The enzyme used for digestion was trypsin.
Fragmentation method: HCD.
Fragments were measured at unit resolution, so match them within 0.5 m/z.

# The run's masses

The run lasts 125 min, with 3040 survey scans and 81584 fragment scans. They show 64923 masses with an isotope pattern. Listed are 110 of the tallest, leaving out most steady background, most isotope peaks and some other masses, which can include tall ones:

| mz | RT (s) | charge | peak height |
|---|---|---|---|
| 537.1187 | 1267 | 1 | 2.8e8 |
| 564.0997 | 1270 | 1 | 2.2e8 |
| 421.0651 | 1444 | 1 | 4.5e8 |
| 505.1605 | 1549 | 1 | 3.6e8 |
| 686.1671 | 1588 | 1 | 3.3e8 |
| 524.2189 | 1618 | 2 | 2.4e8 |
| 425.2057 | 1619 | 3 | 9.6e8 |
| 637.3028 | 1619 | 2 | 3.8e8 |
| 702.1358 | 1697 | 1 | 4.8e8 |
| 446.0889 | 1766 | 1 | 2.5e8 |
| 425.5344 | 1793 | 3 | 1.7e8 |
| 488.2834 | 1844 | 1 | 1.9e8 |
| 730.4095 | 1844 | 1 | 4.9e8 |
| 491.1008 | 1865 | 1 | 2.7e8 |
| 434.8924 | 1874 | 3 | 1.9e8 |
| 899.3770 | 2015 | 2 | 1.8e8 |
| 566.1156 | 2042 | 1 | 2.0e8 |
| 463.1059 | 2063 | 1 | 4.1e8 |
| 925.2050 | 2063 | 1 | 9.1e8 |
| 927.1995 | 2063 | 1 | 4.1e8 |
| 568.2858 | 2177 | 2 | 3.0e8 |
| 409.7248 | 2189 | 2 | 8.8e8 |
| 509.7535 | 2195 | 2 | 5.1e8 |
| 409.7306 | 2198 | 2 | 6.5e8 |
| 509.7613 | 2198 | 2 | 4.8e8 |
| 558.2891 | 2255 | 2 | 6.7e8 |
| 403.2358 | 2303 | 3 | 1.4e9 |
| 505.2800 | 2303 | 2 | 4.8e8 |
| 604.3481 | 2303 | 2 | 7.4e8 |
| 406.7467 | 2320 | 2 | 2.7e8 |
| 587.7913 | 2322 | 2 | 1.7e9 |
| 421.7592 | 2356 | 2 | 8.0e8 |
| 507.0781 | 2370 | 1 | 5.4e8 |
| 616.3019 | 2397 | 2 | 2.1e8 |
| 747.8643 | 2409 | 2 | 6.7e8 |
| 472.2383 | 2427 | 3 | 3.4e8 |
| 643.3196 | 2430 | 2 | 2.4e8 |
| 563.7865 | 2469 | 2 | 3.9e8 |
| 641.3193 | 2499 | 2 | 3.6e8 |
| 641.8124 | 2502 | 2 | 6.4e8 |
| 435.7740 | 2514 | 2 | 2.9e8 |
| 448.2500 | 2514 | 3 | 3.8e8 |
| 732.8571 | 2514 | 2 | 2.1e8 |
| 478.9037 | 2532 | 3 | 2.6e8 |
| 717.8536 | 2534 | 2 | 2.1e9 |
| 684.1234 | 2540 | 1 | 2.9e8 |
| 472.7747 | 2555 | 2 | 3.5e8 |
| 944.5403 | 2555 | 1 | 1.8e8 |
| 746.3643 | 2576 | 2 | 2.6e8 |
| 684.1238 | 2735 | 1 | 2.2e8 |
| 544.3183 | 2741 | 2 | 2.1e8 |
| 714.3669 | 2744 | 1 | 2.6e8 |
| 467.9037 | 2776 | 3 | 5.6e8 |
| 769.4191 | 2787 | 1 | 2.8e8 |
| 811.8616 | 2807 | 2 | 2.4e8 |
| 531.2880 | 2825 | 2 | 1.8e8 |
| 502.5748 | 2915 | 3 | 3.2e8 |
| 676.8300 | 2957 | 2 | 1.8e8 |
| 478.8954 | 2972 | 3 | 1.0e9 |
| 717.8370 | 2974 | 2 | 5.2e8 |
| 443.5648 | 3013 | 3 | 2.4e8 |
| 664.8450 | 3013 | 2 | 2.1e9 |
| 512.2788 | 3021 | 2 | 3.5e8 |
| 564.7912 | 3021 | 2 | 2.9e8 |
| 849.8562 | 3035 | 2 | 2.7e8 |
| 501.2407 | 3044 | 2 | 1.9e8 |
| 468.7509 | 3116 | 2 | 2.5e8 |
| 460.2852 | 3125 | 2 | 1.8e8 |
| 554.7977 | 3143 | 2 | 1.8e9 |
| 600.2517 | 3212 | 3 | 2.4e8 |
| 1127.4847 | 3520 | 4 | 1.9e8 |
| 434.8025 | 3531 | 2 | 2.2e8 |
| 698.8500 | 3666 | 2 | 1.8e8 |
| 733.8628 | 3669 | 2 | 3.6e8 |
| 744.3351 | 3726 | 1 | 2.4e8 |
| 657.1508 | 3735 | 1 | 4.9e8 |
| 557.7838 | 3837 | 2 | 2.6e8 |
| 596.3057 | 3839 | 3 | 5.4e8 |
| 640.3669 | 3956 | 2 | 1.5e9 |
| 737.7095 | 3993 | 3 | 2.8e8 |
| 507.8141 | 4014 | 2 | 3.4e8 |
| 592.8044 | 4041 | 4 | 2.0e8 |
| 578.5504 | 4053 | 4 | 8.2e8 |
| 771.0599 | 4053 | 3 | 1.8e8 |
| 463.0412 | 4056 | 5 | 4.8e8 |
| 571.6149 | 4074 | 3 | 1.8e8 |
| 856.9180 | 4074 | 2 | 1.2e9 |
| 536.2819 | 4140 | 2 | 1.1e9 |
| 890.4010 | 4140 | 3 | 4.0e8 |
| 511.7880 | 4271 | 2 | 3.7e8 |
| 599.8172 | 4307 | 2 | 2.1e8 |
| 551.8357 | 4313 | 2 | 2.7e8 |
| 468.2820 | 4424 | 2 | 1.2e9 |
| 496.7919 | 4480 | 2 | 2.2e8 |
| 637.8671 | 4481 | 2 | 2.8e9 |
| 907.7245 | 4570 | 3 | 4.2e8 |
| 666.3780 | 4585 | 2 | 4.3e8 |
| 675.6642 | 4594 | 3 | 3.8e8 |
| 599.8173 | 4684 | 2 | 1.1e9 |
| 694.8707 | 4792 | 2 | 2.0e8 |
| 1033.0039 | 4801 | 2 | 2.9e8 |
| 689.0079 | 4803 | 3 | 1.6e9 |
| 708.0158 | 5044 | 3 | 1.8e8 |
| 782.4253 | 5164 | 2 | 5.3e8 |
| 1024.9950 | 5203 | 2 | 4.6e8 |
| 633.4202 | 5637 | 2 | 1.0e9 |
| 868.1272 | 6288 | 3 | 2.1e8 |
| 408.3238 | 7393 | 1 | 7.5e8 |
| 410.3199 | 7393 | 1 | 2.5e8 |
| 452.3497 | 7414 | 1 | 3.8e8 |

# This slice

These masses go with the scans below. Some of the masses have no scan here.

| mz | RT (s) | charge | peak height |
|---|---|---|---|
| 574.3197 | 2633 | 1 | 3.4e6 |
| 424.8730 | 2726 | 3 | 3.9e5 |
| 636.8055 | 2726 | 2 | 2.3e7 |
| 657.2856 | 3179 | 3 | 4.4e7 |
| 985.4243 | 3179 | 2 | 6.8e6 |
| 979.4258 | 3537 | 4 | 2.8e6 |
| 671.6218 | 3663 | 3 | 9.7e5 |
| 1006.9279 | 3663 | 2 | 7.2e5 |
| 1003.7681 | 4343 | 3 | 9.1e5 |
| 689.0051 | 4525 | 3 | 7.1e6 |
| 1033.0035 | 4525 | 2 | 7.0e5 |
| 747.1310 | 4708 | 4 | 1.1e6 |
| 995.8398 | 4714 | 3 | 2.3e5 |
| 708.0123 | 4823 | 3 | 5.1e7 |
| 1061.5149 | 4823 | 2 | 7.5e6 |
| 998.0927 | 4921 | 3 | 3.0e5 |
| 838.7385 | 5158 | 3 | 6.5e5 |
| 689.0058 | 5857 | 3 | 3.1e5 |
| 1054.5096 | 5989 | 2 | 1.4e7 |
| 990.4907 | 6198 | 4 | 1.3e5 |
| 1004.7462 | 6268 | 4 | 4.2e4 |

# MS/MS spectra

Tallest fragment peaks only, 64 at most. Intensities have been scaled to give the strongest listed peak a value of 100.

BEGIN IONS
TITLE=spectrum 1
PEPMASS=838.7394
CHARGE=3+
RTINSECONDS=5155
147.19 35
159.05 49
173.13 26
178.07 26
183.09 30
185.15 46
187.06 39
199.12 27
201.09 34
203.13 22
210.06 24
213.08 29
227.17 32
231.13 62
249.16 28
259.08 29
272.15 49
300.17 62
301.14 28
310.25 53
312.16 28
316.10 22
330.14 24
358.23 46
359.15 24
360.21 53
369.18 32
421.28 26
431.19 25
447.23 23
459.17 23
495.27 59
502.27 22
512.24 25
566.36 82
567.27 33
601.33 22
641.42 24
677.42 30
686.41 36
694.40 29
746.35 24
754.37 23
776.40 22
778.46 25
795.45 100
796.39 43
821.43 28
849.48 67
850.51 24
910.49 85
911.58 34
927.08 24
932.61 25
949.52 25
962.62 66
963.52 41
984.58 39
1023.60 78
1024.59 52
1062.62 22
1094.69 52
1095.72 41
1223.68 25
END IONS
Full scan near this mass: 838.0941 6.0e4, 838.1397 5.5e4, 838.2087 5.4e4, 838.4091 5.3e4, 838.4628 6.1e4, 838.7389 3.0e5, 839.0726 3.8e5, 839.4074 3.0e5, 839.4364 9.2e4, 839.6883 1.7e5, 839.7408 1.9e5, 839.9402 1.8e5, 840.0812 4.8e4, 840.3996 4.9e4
Assigned peaks:
ion	m/z
y1	147.19
y2	310.25
y4	495.27
y5	566.36
y6	694.40
y7	795.45
y8	910.49
y9	1023.60
y9²⁺	512.24
y10	1094.69
y11	1223.68
b2	300.17
b6	686.41
b7	849.48
b8	962.62
b13²⁺	746.35
y3-NH3	421.28
y7-NH3	778.46
a7	821.43
imm W	159.05
y5 13C	567.27
y7 13C	796.39
b7 13C	850.51
y8 13C	911.58
b8 13C	963.52
y9 13C	1024.59
y10 13C	1095.72
Call: IWEGEAYLVTEEALDTQAGQYK 99%

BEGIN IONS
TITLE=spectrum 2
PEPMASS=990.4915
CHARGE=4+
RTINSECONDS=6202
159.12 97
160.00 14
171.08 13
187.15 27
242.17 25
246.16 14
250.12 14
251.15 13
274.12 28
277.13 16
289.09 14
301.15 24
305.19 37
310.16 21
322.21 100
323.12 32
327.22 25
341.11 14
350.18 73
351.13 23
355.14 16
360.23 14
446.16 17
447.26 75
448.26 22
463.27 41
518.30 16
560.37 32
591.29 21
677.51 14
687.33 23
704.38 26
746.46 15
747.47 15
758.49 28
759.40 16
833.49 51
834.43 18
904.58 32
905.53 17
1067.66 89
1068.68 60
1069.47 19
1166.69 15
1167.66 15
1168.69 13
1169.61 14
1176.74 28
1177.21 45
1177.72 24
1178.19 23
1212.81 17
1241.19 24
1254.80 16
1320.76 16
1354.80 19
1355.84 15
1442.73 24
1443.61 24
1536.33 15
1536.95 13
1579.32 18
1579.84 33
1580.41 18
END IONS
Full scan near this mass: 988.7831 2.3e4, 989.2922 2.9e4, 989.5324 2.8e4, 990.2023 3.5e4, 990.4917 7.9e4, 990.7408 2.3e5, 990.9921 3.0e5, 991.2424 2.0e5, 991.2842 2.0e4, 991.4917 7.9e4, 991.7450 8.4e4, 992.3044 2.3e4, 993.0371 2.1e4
Assigned peaks:
ion	m/z
y2	310.16
y3	447.26
y4	560.37
y5	746.46
y6	833.49
y7	904.58
y8	1067.66
y9	1166.69
y11	1354.80
y20²⁺	1176.74
y23²⁺	1320.76
b2	350.18
b3	463.27
b5	591.29
b6	704.38
a2	322.21
imm W	159.12
b2 13C	351.13
y3 13C	448.26
y6 13C	834.43
y7 13C	905.53
y8 13C	1068.68
y11 13C	1355.84
Call: WYLAGIVSWGDAC[Carbamidomethyl]GAPNRPGVYTLTSVYASWIHYK 99%

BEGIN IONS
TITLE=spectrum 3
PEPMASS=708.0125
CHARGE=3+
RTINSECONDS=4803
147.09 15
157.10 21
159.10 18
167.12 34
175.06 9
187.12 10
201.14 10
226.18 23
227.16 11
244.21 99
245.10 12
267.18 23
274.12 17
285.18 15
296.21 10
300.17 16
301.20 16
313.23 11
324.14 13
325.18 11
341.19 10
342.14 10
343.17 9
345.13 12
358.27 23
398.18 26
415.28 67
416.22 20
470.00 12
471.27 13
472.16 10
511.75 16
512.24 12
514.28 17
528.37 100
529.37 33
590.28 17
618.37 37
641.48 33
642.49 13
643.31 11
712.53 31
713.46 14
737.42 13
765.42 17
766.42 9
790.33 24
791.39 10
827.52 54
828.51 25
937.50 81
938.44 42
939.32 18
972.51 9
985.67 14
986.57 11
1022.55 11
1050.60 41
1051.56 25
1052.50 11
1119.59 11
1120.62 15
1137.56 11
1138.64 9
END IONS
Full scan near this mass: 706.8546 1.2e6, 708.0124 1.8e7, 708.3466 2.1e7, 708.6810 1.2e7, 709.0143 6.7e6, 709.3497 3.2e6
Assigned peaks:
ion	m/z
y1	147.09
y2	244.21
y3	358.27
y4	415.28
y5	528.37
y6	641.48
y7	712.53
y8	827.52
y10	985.67
b4	618.37
b5	765.42
b7	937.50
b8	1050.60
b9	1137.56
y2-H2O	226.18
b9-H2O	1119.59
a2	324.14
a5	737.42
a8	1022.55
y4 13C	416.22
y5 13C	529.37
y6 13C	642.49
y7 13C	713.46
b5 13C	766.42
y8 13C	828.51
b7 13C	938.44
b8 13C	1051.56
b9 13C	1138.64
Call: [Carbamidomethyl]-FFEHFGDLSSADAILGNPK 40%; else FFEH[Carbamidomethyl]FGDLSSADAILGNPK 20%; else FFE[Carbamidomethyl]HFGDLSSADAILGNPK 5%; else other 35%

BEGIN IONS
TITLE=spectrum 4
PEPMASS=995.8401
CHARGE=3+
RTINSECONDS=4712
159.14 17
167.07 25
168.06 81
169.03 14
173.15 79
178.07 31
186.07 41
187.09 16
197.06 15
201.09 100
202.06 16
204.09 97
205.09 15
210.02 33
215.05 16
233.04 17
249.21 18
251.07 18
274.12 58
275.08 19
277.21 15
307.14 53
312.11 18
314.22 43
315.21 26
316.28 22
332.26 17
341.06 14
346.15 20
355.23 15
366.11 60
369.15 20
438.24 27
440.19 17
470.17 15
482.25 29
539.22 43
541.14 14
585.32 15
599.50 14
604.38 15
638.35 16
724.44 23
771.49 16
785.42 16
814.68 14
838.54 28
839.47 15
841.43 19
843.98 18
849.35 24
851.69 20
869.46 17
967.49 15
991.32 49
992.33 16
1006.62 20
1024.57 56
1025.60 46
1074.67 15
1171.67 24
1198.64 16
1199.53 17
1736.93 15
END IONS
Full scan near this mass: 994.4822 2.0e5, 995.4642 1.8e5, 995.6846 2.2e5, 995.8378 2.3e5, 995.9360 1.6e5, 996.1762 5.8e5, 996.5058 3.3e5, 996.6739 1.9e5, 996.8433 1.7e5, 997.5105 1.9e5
Assigned peaks:
ion	m/z
y2	307.14
y3	438.24
y4	539.22
y5	638.35
y7	838.54
y8	967.49
y9	1024.57
y10	1171.67
b2	201.09
b3	314.22
b6²⁺	332.26
b15²⁺	843.98
b19²⁺	1074.67
y9-H2O	1006.62
y15-H2O²⁺	869.46
a2	173.15
y7 13C	839.47
y9 13C	1025.60
Call: SLIYSVKPDKVNNLDQFGESIVTMC[Carbamidomethyl]K 90%

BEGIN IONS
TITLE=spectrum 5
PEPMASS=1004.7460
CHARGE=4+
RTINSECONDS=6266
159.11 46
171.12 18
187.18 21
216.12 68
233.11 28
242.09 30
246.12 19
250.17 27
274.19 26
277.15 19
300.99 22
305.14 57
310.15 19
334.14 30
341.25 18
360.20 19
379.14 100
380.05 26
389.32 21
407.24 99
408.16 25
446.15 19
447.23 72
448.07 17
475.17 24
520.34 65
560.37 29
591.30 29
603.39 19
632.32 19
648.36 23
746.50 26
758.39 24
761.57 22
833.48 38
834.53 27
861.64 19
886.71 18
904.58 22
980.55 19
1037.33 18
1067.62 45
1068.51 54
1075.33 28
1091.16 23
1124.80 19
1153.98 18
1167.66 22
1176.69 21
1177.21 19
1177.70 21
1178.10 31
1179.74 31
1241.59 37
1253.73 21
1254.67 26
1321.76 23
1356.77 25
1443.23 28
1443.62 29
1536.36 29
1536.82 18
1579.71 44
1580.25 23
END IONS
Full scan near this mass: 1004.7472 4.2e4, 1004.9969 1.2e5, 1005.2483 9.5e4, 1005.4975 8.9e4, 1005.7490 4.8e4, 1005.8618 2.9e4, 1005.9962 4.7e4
Assigned peaks:
ion	m/z
y2	310.15
y3	447.23
y4	560.37
y5	746.50
y6	833.48
y7	904.58
y8	1067.62
y10	1253.73
y20²⁺	1176.69
b2	407.24
b3	520.34
b4	591.30
b5	648.36
b6	761.57
b13	1536.82
y20-H2O²⁺	1167.66
a1	216.12
a2	379.14
imm W	159.11
b2 13C	408.16
y3 13C	448.07
Call: [Carbamidomethyl]-WYLAGIVSWGDAC[Carbamidomethyl]GAPNRPGVYTLTSVYASWIHYK 40%; else other 60%

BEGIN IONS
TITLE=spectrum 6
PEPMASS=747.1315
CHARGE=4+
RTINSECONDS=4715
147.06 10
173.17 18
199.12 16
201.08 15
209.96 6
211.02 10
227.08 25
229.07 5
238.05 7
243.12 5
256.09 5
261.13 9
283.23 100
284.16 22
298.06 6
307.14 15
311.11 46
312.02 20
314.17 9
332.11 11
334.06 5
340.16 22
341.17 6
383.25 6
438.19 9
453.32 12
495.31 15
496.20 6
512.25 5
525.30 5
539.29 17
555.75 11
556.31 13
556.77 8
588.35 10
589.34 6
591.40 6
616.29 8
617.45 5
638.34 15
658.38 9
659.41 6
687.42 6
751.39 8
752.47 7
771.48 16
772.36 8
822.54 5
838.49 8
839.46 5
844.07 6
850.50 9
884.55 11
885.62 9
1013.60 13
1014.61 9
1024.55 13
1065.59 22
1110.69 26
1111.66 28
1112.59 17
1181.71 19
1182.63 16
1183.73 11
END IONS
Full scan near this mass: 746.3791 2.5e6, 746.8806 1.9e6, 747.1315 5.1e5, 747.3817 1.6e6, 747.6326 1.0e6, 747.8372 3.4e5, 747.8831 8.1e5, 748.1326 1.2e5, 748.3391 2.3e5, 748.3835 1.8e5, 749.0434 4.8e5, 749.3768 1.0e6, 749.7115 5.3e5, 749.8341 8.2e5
The same neutral mass as scan 4, in a different charge state and at about the same time. Shared peaks include scan 4's b3, b15²⁺, y2, y3, y4, y5, y7 and y9.
Assigned peaks:
ion	m/z
y1	147.06
y2	307.14
y3	438.19
y4	539.29
y5	638.34
y6	751.39
y7	838.49
y9	1024.55
b2	201.08
b3	314.17
b15²⁺	844.07
b19-H2O²⁺	1065.59
a2	173.17
Call: SLIYSVKPDKVNNLDQFGESIVTMC[Carbamidomethyl]K 90%

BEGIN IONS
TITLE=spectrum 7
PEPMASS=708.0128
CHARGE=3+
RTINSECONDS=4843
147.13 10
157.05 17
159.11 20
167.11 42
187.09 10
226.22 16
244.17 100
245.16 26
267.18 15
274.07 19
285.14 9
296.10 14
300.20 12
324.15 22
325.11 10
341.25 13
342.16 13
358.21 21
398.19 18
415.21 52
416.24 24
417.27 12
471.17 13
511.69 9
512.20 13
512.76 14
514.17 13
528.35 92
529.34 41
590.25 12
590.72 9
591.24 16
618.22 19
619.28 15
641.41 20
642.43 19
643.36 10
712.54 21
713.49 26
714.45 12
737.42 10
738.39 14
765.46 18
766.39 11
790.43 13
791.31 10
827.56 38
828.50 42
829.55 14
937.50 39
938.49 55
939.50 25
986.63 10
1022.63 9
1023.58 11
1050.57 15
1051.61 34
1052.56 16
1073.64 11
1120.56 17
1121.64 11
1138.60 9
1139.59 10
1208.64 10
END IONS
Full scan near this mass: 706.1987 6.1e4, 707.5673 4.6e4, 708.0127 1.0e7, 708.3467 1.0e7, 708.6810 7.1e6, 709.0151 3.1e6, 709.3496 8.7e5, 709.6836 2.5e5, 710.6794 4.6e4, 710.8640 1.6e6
Assigned peaks:
ion	m/z
y1	147.13
y2	244.17
y3	358.21
y4	415.21
y5	528.35
y6	641.41
y7	712.54
y8	827.56
y17³⁺	591.24
b4	618.22
b5	765.46
b7	937.50
b8	1050.57
y2-H2O	226.22
y3-NH3	341.25
y4-NH3	398.19
a2	324.15
y5 13C	529.34
b5 13C	766.39
Call: [Carbamidomethyl]-FFEHFGDLSSADAILGNPK 35%; else FFEH[Carbamidomethyl]FGDLSSADAILGNPK 30%; else FFE[Carbamidomethyl]HFGDLSSADAILGNPK 10%; else other 25%

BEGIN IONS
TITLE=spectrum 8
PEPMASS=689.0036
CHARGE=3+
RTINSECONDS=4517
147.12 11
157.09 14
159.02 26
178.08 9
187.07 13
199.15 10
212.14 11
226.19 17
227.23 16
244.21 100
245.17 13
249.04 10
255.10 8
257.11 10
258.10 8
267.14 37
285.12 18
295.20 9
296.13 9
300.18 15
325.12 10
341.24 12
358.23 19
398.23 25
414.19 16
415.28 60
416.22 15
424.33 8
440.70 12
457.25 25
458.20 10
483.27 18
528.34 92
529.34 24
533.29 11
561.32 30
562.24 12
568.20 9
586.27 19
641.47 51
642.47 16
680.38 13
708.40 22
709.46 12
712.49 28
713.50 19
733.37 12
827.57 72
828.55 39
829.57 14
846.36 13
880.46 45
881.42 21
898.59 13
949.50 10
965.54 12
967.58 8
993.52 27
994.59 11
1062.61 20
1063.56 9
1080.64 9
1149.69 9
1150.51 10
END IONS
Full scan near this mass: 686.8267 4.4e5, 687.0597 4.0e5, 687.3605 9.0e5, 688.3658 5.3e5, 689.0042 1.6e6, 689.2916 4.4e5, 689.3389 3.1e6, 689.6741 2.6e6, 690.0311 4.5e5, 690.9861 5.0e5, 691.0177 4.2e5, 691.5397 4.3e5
Assigned peaks:
ion	m/z
y1	147.12
y2	244.21
y3	358.23
y4	415.28
y5	528.34
y6	641.47
y7	712.49
y8	827.57
y9	898.59
b2	295.20
b3	424.33
b4	561.32
b5	708.40
b7	880.46
b8	993.52
b9	1080.64
y2-H2O	226.19
y3-NH3	341.24
y4-NH3	398.23
a2	267.14
a4	533.29
a5	680.38
a8	965.54
y4 13C	416.22
y5 13C	529.34
b4 13C	562.24
y6 13C	642.47
b5 13C	709.46
y8 13C	828.55
b7 13C	881.42
b8 13C	994.59
Call: FFEHFGDLSSADAILGNPK 99%

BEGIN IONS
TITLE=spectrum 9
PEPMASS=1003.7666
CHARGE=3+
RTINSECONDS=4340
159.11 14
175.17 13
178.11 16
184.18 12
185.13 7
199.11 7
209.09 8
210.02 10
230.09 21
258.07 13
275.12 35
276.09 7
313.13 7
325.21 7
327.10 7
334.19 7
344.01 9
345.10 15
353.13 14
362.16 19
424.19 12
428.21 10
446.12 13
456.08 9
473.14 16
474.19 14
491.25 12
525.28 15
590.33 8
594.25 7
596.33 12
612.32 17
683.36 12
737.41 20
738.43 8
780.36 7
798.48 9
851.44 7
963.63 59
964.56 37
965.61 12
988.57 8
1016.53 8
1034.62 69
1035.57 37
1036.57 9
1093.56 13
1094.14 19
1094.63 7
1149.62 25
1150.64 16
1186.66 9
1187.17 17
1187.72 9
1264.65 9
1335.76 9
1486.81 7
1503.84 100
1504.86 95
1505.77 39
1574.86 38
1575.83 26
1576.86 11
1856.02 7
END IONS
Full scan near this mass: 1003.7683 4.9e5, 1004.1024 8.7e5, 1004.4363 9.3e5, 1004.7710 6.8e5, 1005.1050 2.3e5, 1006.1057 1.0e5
Assigned peaks:
ion	m/z
y1	175.17
y5	590.33
y6	737.41
y8	963.63
y9	1034.62
y10	1149.62
y11	1264.65
y12	1335.76
y14	1503.84
y15	1574.86
y18	1856.02
y22²⁺	1093.56
y23²⁺	1186.66
b2	275.12
b3	362.16
b4	491.25
b19²⁺	988.57
y9-H2O	1016.53
y14-NH3	1486.81
b2-NH3	258.07
b3-NH3	345.10
b4-H2O	473.14
a3	334.19
imm W	159.11
y6 13C	738.43
y8 13C	964.56
y9 13C	1035.57
y10 13C	1150.64
y14 13C	1504.86
y15 13C	1575.83
Call: C[Carbamidomethyl]NSEFWSATAGSHAPAADDAPEFC[Carbamidomethyl]AALR 99%

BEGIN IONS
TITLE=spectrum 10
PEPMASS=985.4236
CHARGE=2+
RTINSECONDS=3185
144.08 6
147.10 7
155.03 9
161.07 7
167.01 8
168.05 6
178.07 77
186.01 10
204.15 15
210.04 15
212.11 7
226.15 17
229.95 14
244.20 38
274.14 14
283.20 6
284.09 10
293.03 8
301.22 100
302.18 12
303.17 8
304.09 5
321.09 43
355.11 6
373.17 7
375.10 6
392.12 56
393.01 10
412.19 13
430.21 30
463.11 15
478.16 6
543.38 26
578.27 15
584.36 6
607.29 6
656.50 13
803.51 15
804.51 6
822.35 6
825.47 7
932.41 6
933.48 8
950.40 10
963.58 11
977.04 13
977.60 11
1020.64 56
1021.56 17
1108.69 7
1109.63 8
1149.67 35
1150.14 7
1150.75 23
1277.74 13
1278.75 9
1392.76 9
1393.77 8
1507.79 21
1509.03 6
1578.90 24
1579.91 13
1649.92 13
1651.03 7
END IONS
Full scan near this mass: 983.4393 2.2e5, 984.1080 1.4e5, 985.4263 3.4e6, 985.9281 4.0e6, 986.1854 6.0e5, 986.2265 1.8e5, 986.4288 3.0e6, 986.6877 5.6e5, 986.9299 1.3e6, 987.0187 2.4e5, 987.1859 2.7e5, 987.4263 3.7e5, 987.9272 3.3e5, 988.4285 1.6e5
Assigned peaks:
ion	m/z
y1	147.10
y2	244.20
y3	301.22
y4	430.21
y5	543.38
y6	656.50
y7	803.51
y8	963.58
y9	1020.64
y10	1149.67
y11	1277.74
y12	1392.76
y13	1507.79
y14	1578.90
y15	1649.92
y15²⁺	825.47
b2	321.09
b3	392.12
b4	463.11
b5	578.27
b8	950.40
b10²⁺	584.36
y2-H2O	226.15
y3-H2O	283.20
b8-H2O	932.41
a2	293.03
b3 13C	393.01
y7 13C	804.51
y9 13C	1021.56
y11 13C	1278.75
y12 13C	1393.77
y14 13C	1579.91
y15 13C	1651.03
Call: C[Carbamidomethyl]C[Carbamidomethyl]AADDKEGC[Carbamidomethyl]FLLEGPK 99%

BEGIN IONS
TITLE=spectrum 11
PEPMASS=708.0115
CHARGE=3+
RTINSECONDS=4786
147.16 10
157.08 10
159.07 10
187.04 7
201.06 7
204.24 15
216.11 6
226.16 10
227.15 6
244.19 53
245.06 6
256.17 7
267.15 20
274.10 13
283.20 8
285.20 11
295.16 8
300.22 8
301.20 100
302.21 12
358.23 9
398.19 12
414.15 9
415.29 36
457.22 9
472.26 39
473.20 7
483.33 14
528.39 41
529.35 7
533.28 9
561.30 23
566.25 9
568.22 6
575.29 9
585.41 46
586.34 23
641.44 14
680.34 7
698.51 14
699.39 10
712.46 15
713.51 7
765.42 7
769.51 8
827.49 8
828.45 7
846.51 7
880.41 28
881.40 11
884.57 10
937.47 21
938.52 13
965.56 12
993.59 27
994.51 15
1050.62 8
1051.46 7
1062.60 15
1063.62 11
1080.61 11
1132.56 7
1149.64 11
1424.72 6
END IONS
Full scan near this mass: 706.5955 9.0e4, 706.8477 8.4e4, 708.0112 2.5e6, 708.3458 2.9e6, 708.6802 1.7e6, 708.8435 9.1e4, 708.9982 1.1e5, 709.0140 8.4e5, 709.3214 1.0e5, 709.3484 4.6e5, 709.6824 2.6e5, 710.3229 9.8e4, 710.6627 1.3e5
Assigned peaks:
ion	m/z
y1	147.16
y2	244.19
y3	358.23
y4	415.29
y5	528.39
y6	641.44
y7	712.46
y8	884.57
b2	295.16
b4	561.30
b6	765.42
b7	880.41
b8	993.59
b9	1080.61
y2-H2O	226.16
y4-NH3	398.19
b10-H2O²⁺	575.29
a2	267.15
a4	533.28
a5	680.34
y5 13C	529.35
y7 13C	713.51
b7 13C	881.40
b8 13C	994.51
Call: FFEHFGDLSSAD[Carbamidomethyl]AILGNPK 45%; else FFEHFGDLSSADAILGNPK[Carbamidomethyl] 15%; else other 40%

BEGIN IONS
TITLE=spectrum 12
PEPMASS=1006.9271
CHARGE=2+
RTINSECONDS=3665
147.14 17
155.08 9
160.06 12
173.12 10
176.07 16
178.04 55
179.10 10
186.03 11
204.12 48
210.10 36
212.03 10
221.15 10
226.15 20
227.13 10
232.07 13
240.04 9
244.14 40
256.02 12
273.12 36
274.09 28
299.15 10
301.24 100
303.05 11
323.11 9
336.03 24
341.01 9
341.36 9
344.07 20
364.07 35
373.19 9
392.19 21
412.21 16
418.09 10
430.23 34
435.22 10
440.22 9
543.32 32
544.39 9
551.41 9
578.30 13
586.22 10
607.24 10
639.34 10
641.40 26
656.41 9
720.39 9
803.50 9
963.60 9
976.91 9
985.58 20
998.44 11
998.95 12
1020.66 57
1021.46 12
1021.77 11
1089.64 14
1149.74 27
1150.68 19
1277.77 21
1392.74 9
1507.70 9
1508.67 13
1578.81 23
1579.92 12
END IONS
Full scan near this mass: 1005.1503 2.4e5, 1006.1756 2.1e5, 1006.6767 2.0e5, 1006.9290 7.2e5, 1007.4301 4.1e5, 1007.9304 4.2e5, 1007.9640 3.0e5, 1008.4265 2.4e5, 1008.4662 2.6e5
Compared with scan 10, the neutral mass is about 43.01 Da heavier. Recurring here: scan 10's y7, y8, y9, y10, y11, y12, y13 and y14. Moved by the same mass: scan 10's b2 to 364.07, b3 to 435.22.
Assigned peaks:
ion	m/z
y1	147.14
y2	244.14
y3	301.24
y4	430.23
y5	543.32
y6	656.41
y7	803.50
y8	963.60
y9	1020.66
y10	1149.74
y11	1277.77
y12	1392.74
y13	1507.70
y14	1578.81
b1	204.12
b2	364.07
b3	435.22
y2-H2O	226.15
y4-H2O	412.21
a1	176.07
a2	336.03
y11²⁺ or y6-NH3	639.34
y5 13C	544.39
y9 13C	1021.46
y10 13C	1150.68
y14 13C	1579.92
Call: [Carbamyl]-C[Carbamidomethyl]C[Carbamidomethyl]AADDKEGC[Carbamidomethyl]FLLEGPK 90%

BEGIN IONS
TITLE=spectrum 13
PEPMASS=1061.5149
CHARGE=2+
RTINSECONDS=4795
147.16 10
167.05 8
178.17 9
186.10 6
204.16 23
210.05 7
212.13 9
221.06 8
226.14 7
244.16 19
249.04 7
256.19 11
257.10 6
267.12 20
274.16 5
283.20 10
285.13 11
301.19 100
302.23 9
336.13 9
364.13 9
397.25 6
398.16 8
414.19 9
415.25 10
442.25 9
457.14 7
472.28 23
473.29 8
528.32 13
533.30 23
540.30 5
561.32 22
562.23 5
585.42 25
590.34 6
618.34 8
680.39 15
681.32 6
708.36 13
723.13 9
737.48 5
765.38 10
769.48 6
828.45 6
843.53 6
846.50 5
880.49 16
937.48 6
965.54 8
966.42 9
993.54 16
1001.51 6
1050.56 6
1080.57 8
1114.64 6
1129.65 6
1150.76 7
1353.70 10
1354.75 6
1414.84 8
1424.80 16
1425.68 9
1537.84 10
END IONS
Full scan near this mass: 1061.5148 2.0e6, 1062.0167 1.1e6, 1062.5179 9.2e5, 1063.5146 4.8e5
Assigned peaks: none
Call: unknown

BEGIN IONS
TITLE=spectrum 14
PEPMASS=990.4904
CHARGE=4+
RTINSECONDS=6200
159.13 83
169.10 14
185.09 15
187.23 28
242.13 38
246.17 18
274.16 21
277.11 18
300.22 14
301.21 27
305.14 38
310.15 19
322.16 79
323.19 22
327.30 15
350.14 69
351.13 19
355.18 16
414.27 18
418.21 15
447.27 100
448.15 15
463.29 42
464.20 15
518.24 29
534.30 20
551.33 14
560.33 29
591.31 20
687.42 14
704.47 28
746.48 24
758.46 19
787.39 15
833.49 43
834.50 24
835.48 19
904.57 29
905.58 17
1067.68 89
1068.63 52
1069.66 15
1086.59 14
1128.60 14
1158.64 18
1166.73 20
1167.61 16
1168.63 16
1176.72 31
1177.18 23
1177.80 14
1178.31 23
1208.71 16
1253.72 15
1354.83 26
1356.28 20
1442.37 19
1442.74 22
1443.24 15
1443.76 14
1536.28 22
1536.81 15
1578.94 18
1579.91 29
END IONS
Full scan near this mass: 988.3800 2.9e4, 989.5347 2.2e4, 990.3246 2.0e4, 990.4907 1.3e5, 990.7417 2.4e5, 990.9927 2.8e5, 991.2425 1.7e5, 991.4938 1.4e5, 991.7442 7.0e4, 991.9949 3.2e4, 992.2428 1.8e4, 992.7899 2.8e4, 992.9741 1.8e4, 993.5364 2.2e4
The same precursor as scan 2 and at about the same time. The peaks in common include that scan's y4, y5, y6, y7, y8, y9, y11 and y20²⁺.
Assigned peaks:
ion	m/z
y2	310.15
y3	447.27
y4	560.33
y5	746.48
y6	833.49
y7	904.57
y8	1067.68
y9	1166.73
y10	1253.72
y11	1354.83
y20²⁺	1176.72
y24²⁺	1356.28
y26²⁺	1442.37
y28²⁺	1578.94
b2	350.14
b3	463.29
b4	534.30
b5	591.31
b6	704.47
b14	1536.81
a2	322.16
imm W	159.13
b2 13C	351.13
y3 13C	448.15
b3 13C	464.20
y6 13C	834.50
y7 13C	905.58
y8 13C	1068.63
y9 13C	1167.61
Call: WYLAGIVSWGDAC[Carbamidomethyl]GAPNRPGVYTLTSVYASWIHYK 99%

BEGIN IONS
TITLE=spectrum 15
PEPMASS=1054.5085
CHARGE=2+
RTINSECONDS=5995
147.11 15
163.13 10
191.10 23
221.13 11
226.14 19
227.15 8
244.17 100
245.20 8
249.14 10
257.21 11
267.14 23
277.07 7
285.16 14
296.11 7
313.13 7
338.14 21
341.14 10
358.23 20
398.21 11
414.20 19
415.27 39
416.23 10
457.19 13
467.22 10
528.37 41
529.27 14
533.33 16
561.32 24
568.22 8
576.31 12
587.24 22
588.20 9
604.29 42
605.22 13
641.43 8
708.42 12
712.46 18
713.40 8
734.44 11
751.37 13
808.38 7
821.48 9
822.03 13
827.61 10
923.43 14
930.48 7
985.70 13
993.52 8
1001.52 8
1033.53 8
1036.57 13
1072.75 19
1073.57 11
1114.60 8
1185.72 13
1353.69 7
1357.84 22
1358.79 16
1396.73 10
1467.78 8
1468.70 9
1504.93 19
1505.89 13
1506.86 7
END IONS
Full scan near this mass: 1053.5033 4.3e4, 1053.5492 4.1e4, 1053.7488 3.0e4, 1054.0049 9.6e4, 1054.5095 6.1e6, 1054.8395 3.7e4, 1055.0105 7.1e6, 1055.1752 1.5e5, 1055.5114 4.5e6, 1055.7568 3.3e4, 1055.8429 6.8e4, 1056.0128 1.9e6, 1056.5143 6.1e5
Compared with scan 8, the neutral mass is about 43.01 Da heavier. The peaks in common include that scan's y1, y2, y3, y4, y5, y6, y7 and y8. Moved by the same mass: that scan's b2 to 338.14, b3 to 467.22, b4 to 604.29, b5 to 751.37, b7 to 923.43.
Assigned peaks:
ion	m/z
y1	147.11
y2	244.17
y3	358.23
y4	415.27
y5	528.37
y6	641.43
y7	712.46
y8	827.61
y10	985.70
y12	1185.72
y14	1357.84
y15	1504.93
y16²⁺	821.48
b1	191.10
b2	338.14
b3	467.22
b4	604.29
b5	751.37
b6	808.38
b7	923.43
b8	1036.57
b12	1396.73
b13	1467.78
y2-H2O	226.14
y3-NH3	341.14
y4-NH3	398.21
a1	163.13
a4	576.31
y4 13C	416.23
y5 13C	529.27
b4 13C	605.22
y7 13C	713.40
y14 13C	1358.79
b13 13C	1468.70
y15 13C	1505.89
Call: [Carbamyl]-FFEHFGDLSSADAILGNPK 90%

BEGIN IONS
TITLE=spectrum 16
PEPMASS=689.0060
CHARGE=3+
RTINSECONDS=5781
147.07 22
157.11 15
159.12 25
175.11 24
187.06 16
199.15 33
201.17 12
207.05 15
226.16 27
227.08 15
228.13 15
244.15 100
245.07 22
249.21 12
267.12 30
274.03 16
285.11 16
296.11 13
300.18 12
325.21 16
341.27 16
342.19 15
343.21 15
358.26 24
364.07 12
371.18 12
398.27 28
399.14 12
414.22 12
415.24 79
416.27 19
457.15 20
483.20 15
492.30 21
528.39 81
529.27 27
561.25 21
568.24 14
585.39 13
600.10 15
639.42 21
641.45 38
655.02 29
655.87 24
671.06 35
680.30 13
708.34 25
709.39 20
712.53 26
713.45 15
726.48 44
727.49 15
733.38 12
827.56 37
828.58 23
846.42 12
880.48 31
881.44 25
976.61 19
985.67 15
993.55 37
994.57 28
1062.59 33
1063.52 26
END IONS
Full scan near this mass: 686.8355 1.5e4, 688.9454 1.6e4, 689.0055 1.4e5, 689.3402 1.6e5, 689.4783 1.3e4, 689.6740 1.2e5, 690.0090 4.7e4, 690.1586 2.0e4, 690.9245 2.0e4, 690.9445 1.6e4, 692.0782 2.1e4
Same precursor as scan 8, but 21 min later. Recurring here: that scan's y1, y2, y3, y4, y5, y6, y7 and y8.
Assigned peaks:
ion	m/z
y1	147.07
y2	244.15
y3	358.26
y4	415.24
y5	528.39
y6	641.45
y7	712.53
y8	827.56
y10	985.67
b4	561.25
b5	708.34
b7	880.48
b8	993.55
y3-NH3	341.27
y4-NH3	398.27
a2	267.12
y4 13C	416.27
y5 13C	529.27
y7 13C	713.45
y8 13C	828.58
b8 13C	994.57
Call: FFEHFGDLSSADAILGNPK 99%

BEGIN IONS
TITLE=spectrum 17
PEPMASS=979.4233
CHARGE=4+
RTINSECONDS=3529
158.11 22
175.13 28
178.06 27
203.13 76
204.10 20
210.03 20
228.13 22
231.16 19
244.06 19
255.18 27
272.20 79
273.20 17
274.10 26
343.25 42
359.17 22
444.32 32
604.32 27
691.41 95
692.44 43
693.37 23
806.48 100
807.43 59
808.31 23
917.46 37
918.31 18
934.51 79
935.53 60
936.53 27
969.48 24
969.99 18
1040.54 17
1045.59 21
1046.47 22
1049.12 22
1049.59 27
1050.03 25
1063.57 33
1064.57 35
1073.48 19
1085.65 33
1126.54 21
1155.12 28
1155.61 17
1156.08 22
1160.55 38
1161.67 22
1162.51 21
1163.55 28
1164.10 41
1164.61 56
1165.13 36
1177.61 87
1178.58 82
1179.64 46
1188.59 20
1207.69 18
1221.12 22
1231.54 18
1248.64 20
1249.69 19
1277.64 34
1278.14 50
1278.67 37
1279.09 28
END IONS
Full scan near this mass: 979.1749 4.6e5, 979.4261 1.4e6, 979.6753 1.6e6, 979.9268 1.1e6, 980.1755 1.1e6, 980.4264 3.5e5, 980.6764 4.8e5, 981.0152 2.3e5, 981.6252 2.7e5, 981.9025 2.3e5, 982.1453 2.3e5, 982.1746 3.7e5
Assigned peaks:
ion	m/z
y1	175.13
y2	272.20
y3	343.25
y4	444.32
y5	604.32
y6	691.41
y7	806.48
y8	934.51
y9	1063.57
y10	1177.61
y11	1248.64
b2	231.16
b3	359.17
b8	1073.48
b9	1188.59
b15²⁺	969.48
b19²⁺	1164.10
b21²⁺	1277.64
y2-NH3	255.18
y8-NH3	917.46
y9-NH3	1046.47
y11-NH3	1231.54
b16-H2O²⁺	1040.54
b18-H2O²⁺	1126.54
b19-H2O²⁺	1155.12
a2	203.13
y9-H2O or a8	1045.59
y10-NH3 or a9	1160.55
y6 13C	692.44
y7 13C	807.43
y8-NH3 13C	918.31
y8 13C	935.53
y10 13C	1178.58
y11 13C	1249.69
Call: MVQEQC[Carbamidomethyl]C[Carbamidomethyl]HN[Deamidated]QLEELHC[Carbamidomethyl]ATGINLANEQDSC[Carbamidomethyl]TAPR 35%; else MVQEQC[Carbamidomethyl]C[Carbamidomethyl]HNQLEELHC[Carbamidomethyl]ATGIN[Deamidated]LANEQDSC[Carbamidomethyl]TAPR 20%; else MVQEQC[Carbamidomethyl]C[Carbamidomethyl]HNQLEELHC[Carbamidomethyl]ATGINLANEQDSC[Carbamidomethyl]TAPR as its M+1 isotope 20%; else MVQEQ[Deamidated]C[Carbamidomethyl]C[Carbamidomethyl]HNQLEELHC[Carbamidomethyl]ATGINLANEQDSC[Carbamidomethyl]TAPR 10%; else other 15%

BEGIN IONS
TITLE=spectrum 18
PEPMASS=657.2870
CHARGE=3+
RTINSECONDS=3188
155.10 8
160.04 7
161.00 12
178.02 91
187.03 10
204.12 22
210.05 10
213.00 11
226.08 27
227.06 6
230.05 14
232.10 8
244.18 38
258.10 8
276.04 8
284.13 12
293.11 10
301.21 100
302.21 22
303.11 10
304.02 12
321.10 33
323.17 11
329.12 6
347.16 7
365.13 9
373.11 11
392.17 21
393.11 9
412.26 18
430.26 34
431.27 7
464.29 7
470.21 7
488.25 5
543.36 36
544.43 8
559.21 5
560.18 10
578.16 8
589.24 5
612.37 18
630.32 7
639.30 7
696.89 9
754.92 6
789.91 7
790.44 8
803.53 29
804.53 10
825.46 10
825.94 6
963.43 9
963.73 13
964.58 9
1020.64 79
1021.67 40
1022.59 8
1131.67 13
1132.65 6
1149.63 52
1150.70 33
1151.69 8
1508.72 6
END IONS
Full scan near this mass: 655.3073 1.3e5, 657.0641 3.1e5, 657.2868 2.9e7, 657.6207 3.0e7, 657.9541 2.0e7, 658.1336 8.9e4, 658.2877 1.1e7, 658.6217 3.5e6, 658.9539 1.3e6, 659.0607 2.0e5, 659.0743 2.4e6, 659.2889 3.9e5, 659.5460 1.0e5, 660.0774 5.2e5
Same neutral mass as scan 10, at another charge and at about the same time. The peaks in common include scan 10's y3, y4, y5, y7, y8, y9, y10 and y15²⁺.
Assigned peaks:
ion	m/z
y2	244.18
y3	301.21
y4	430.26
y5	543.36
y7	803.53
y8	963.43
y9	1020.64
y10	1149.63
y12²⁺	696.89
y14²⁺	789.91
y15²⁺	825.46
b2	321.10
b3	392.17
b4²⁺	232.10
b5	578.16
b6²⁺	347.16
y3-NH3	284.13
y4-H2O	412.26
y11-H2O²⁺	630.32
b5-H2O	560.18
a2	293.11
y4 13C	431.27
y5 13C	544.43
y7 13C	804.53
y9 13C	1021.67
y10 13C	1150.70
Call: C[Carbamidomethyl]C[Carbamidomethyl]AADDKEGC[Carbamidomethyl]FLLEGPK 99%

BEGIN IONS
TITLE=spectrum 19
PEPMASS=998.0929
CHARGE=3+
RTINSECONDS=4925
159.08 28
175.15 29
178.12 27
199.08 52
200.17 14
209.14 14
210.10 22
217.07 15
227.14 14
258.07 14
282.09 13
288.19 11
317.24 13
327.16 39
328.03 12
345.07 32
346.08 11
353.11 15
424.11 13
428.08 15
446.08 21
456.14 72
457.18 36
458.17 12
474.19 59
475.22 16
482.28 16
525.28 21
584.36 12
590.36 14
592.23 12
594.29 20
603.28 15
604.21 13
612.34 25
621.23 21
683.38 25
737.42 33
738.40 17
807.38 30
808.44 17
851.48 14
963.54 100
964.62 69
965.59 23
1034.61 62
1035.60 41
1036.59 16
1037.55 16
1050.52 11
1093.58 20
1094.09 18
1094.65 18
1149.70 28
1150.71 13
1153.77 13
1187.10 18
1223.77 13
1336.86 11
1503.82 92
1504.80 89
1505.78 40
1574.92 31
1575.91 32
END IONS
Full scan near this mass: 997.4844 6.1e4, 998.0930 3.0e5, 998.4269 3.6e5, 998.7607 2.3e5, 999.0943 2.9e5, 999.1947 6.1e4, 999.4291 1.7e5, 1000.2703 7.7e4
Relative to scan 9, this peptide measures about 17.02 Da lighter. Shared peaks include scan 9's y5, y6, y8, y9, y10, y14, y15 and y22²⁺. Moved by the same mass: scan 9's b2 to 258.07, b3 to 345.07, b4 to 474.19.
Assigned peaks:
ion	m/z
y1	175.15
y2	288.19
y5	590.36
y6	737.42
y8	963.54
y8²⁺	482.28
y9	1034.61
y10	1149.70
y14	1503.82
y15	1574.92
y22²⁺	1093.58
b2	258.07
b3	345.07
b4	474.19
b5	621.23
b6	807.38
b3-H2O	327.16
b4-H2O	456.14
b5-H2O	603.28
a3	317.24
imm W	159.08
b4 13C	475.22
y6 13C	738.40
b6 13C	808.44
y8 13C	964.62
y9 13C	1035.60
y10 13C	1150.71
y14 13C	1504.80
y15 13C	1575.91
Call: C[Carbamidomethyl]N[Ammonia-loss]SEFWSATAGSHAPAADDAPEFC[Carbamidomethyl]AALR 75%; else other 25%

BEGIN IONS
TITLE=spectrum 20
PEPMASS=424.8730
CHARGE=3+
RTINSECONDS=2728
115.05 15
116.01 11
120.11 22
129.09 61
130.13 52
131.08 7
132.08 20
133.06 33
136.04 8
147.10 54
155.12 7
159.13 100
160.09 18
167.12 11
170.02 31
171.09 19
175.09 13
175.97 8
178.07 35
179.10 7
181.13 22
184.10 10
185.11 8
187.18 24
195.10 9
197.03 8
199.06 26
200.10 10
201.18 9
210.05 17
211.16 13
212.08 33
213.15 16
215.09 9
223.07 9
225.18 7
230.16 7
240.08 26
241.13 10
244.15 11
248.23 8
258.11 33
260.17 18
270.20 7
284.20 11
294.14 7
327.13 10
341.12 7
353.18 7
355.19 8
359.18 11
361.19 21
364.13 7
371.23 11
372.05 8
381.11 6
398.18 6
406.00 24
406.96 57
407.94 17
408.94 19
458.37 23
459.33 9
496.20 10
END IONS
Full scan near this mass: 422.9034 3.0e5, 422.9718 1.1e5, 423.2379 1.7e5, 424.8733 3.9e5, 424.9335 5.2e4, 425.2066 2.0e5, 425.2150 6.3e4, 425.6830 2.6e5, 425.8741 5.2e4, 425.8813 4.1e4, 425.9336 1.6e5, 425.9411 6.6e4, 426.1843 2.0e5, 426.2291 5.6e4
Assigned peaks:
ion	m/z
y1	147.10
y2	260.17
y3	361.19
y4	458.37
b2	258.11
y1-H2O	129.09
b2-H2O	240.08
imm W	159.13
y4 13C	459.33
Call: EQWPNC[Carbamidomethyl]PTIK 95%

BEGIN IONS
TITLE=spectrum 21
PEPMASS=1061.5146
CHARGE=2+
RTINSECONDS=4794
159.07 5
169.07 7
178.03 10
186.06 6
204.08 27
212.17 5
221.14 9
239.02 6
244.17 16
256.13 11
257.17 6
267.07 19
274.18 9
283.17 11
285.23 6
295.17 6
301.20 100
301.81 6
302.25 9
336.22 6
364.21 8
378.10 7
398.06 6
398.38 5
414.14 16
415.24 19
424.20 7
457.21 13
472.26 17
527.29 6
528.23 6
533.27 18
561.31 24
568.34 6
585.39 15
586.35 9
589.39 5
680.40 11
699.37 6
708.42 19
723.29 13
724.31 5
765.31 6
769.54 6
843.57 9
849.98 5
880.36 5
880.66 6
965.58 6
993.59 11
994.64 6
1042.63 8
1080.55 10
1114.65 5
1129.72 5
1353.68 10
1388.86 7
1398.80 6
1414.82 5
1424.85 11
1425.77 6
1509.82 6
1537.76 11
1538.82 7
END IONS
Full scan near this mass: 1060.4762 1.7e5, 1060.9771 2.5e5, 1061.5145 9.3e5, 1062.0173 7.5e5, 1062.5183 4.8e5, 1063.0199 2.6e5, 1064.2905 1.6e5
Assigned peaks: none
Call: no reliable match

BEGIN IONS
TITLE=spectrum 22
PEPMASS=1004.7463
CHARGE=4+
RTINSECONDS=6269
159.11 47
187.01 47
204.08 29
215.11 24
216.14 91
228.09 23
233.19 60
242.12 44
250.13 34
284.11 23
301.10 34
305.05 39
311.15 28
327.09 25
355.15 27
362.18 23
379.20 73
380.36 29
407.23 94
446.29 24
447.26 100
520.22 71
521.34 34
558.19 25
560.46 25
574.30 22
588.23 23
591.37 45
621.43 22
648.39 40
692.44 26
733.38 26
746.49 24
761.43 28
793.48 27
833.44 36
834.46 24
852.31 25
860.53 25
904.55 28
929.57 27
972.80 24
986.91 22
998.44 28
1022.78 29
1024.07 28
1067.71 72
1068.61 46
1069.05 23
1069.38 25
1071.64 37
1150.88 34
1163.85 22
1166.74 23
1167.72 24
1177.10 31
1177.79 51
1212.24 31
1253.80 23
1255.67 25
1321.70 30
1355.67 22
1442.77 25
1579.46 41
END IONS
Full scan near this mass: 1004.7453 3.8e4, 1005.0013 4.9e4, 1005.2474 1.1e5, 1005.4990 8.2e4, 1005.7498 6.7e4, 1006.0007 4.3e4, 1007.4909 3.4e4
Compared with scan 2, this peptide measures about 57.02 Da heavier. Shared peaks include that scan's y3, y4, y5, y6, y7, y8, y9 and y20²⁺. Shifted by that mass: that scan's b2 to 407.23, b3 to 520.22, b5 to 648.39, b6 to 761.43.
Assigned peaks:
ion	m/z
y3	447.26
y4	560.46
y5	746.49
y6	833.44
y7	904.55
y8	1067.71
y9	1166.74
y10	1253.80
y20²⁺	1177.10
y21²⁺	1212.24
y27³⁺	1024.07
b2	407.23
b3	520.22
b4	591.37
b5	648.39
b6	761.43
b7	860.53
y20-H2O²⁺	1167.72
a1	216.14
a2	379.20
b8-H2O or b17-H2O²⁺	929.57
imm W	159.11
y6 13C	834.46
y8 13C	1068.61
Call: [Carbamidomethyl]-WYLAGIVSWGDAC[Carbamidomethyl]GAPNRPGVYTLTSVYASWIHYK 75%; else other 25%

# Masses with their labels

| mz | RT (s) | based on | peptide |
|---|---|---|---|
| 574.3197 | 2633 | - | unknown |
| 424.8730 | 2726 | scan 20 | EQWPNC[Carbamidomethyl]PTIK |
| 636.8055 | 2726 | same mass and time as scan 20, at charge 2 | EQWPNC[Carbamidomethyl]PTIK |
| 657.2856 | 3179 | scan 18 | C[Carbamidomethyl]C[Carbamidomethyl]AADDKEGC[Carbamidomethyl]FLLEGPK |
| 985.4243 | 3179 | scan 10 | C[Carbamidomethyl]C[Carbamidomethyl]AADDKEGC[Carbamidomethyl]FLLEGPK |
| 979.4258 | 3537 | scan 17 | MVQEQC[Carbamidomethyl]C[Carbamidomethyl]HN[Deamidated]QLEELHC[Carbamidomethyl]ATGINLANEQDSC[Carbamidomethyl]TAPR (only a guess) |
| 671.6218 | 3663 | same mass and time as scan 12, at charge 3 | [Carbamyl]-C[Carbamidomethyl]C[Carbamidomethyl]AADDKEGC[Carbamidomethyl]FLLEGPK |
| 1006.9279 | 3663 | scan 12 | [Carbamyl]-C[Carbamidomethyl]C[Carbamidomethyl]AADDKEGC[Carbamidomethyl]FLLEGPK |
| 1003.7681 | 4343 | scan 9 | C[Carbamidomethyl]NSEFWSATAGSHAPAADDAPEFC[Carbamidomethyl]AALR |
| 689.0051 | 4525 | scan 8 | FFEHFGDLSSADAILGNPK |
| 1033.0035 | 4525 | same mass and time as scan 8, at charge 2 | FFEHFGDLSSADAILGNPK |
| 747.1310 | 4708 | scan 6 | SLIYSVKPDKVNNLDQFGESIVTMC[Carbamidomethyl]K |
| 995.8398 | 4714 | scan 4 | SLIYSVKPDKVNNLDQFGESIVTMC[Carbamidomethyl]K |
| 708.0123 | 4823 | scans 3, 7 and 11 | FFEHFGDLSSAD[Carbamidomethyl]AILGNPK (only a guess) |
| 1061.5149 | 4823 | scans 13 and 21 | unknown |
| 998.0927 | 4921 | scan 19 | C[Carbamidomethyl]N[Ammonia-loss]SEFWSATAGSHAPAADDAPEFC[Carbamidomethyl]AALR (uncertain) |
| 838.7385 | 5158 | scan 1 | IWEGEAYLVTEEALDTQAGQYK |
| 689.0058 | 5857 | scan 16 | FFEHFGDLSSADAILGNPK |
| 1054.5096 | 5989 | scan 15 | [Carbamyl]-FFEHFGDLSSADAILGNPK |
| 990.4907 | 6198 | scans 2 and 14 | WYLAGIVSWGDAC[Carbamidomethyl]GAPNRPGVYTLTSVYASWIHYK |
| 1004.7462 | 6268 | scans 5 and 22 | [Carbamidomethyl]-WYLAGIVSWGDAC[Carbamidomethyl]GAPNRPGVYTLTSVYASWIHYK (uncertain) |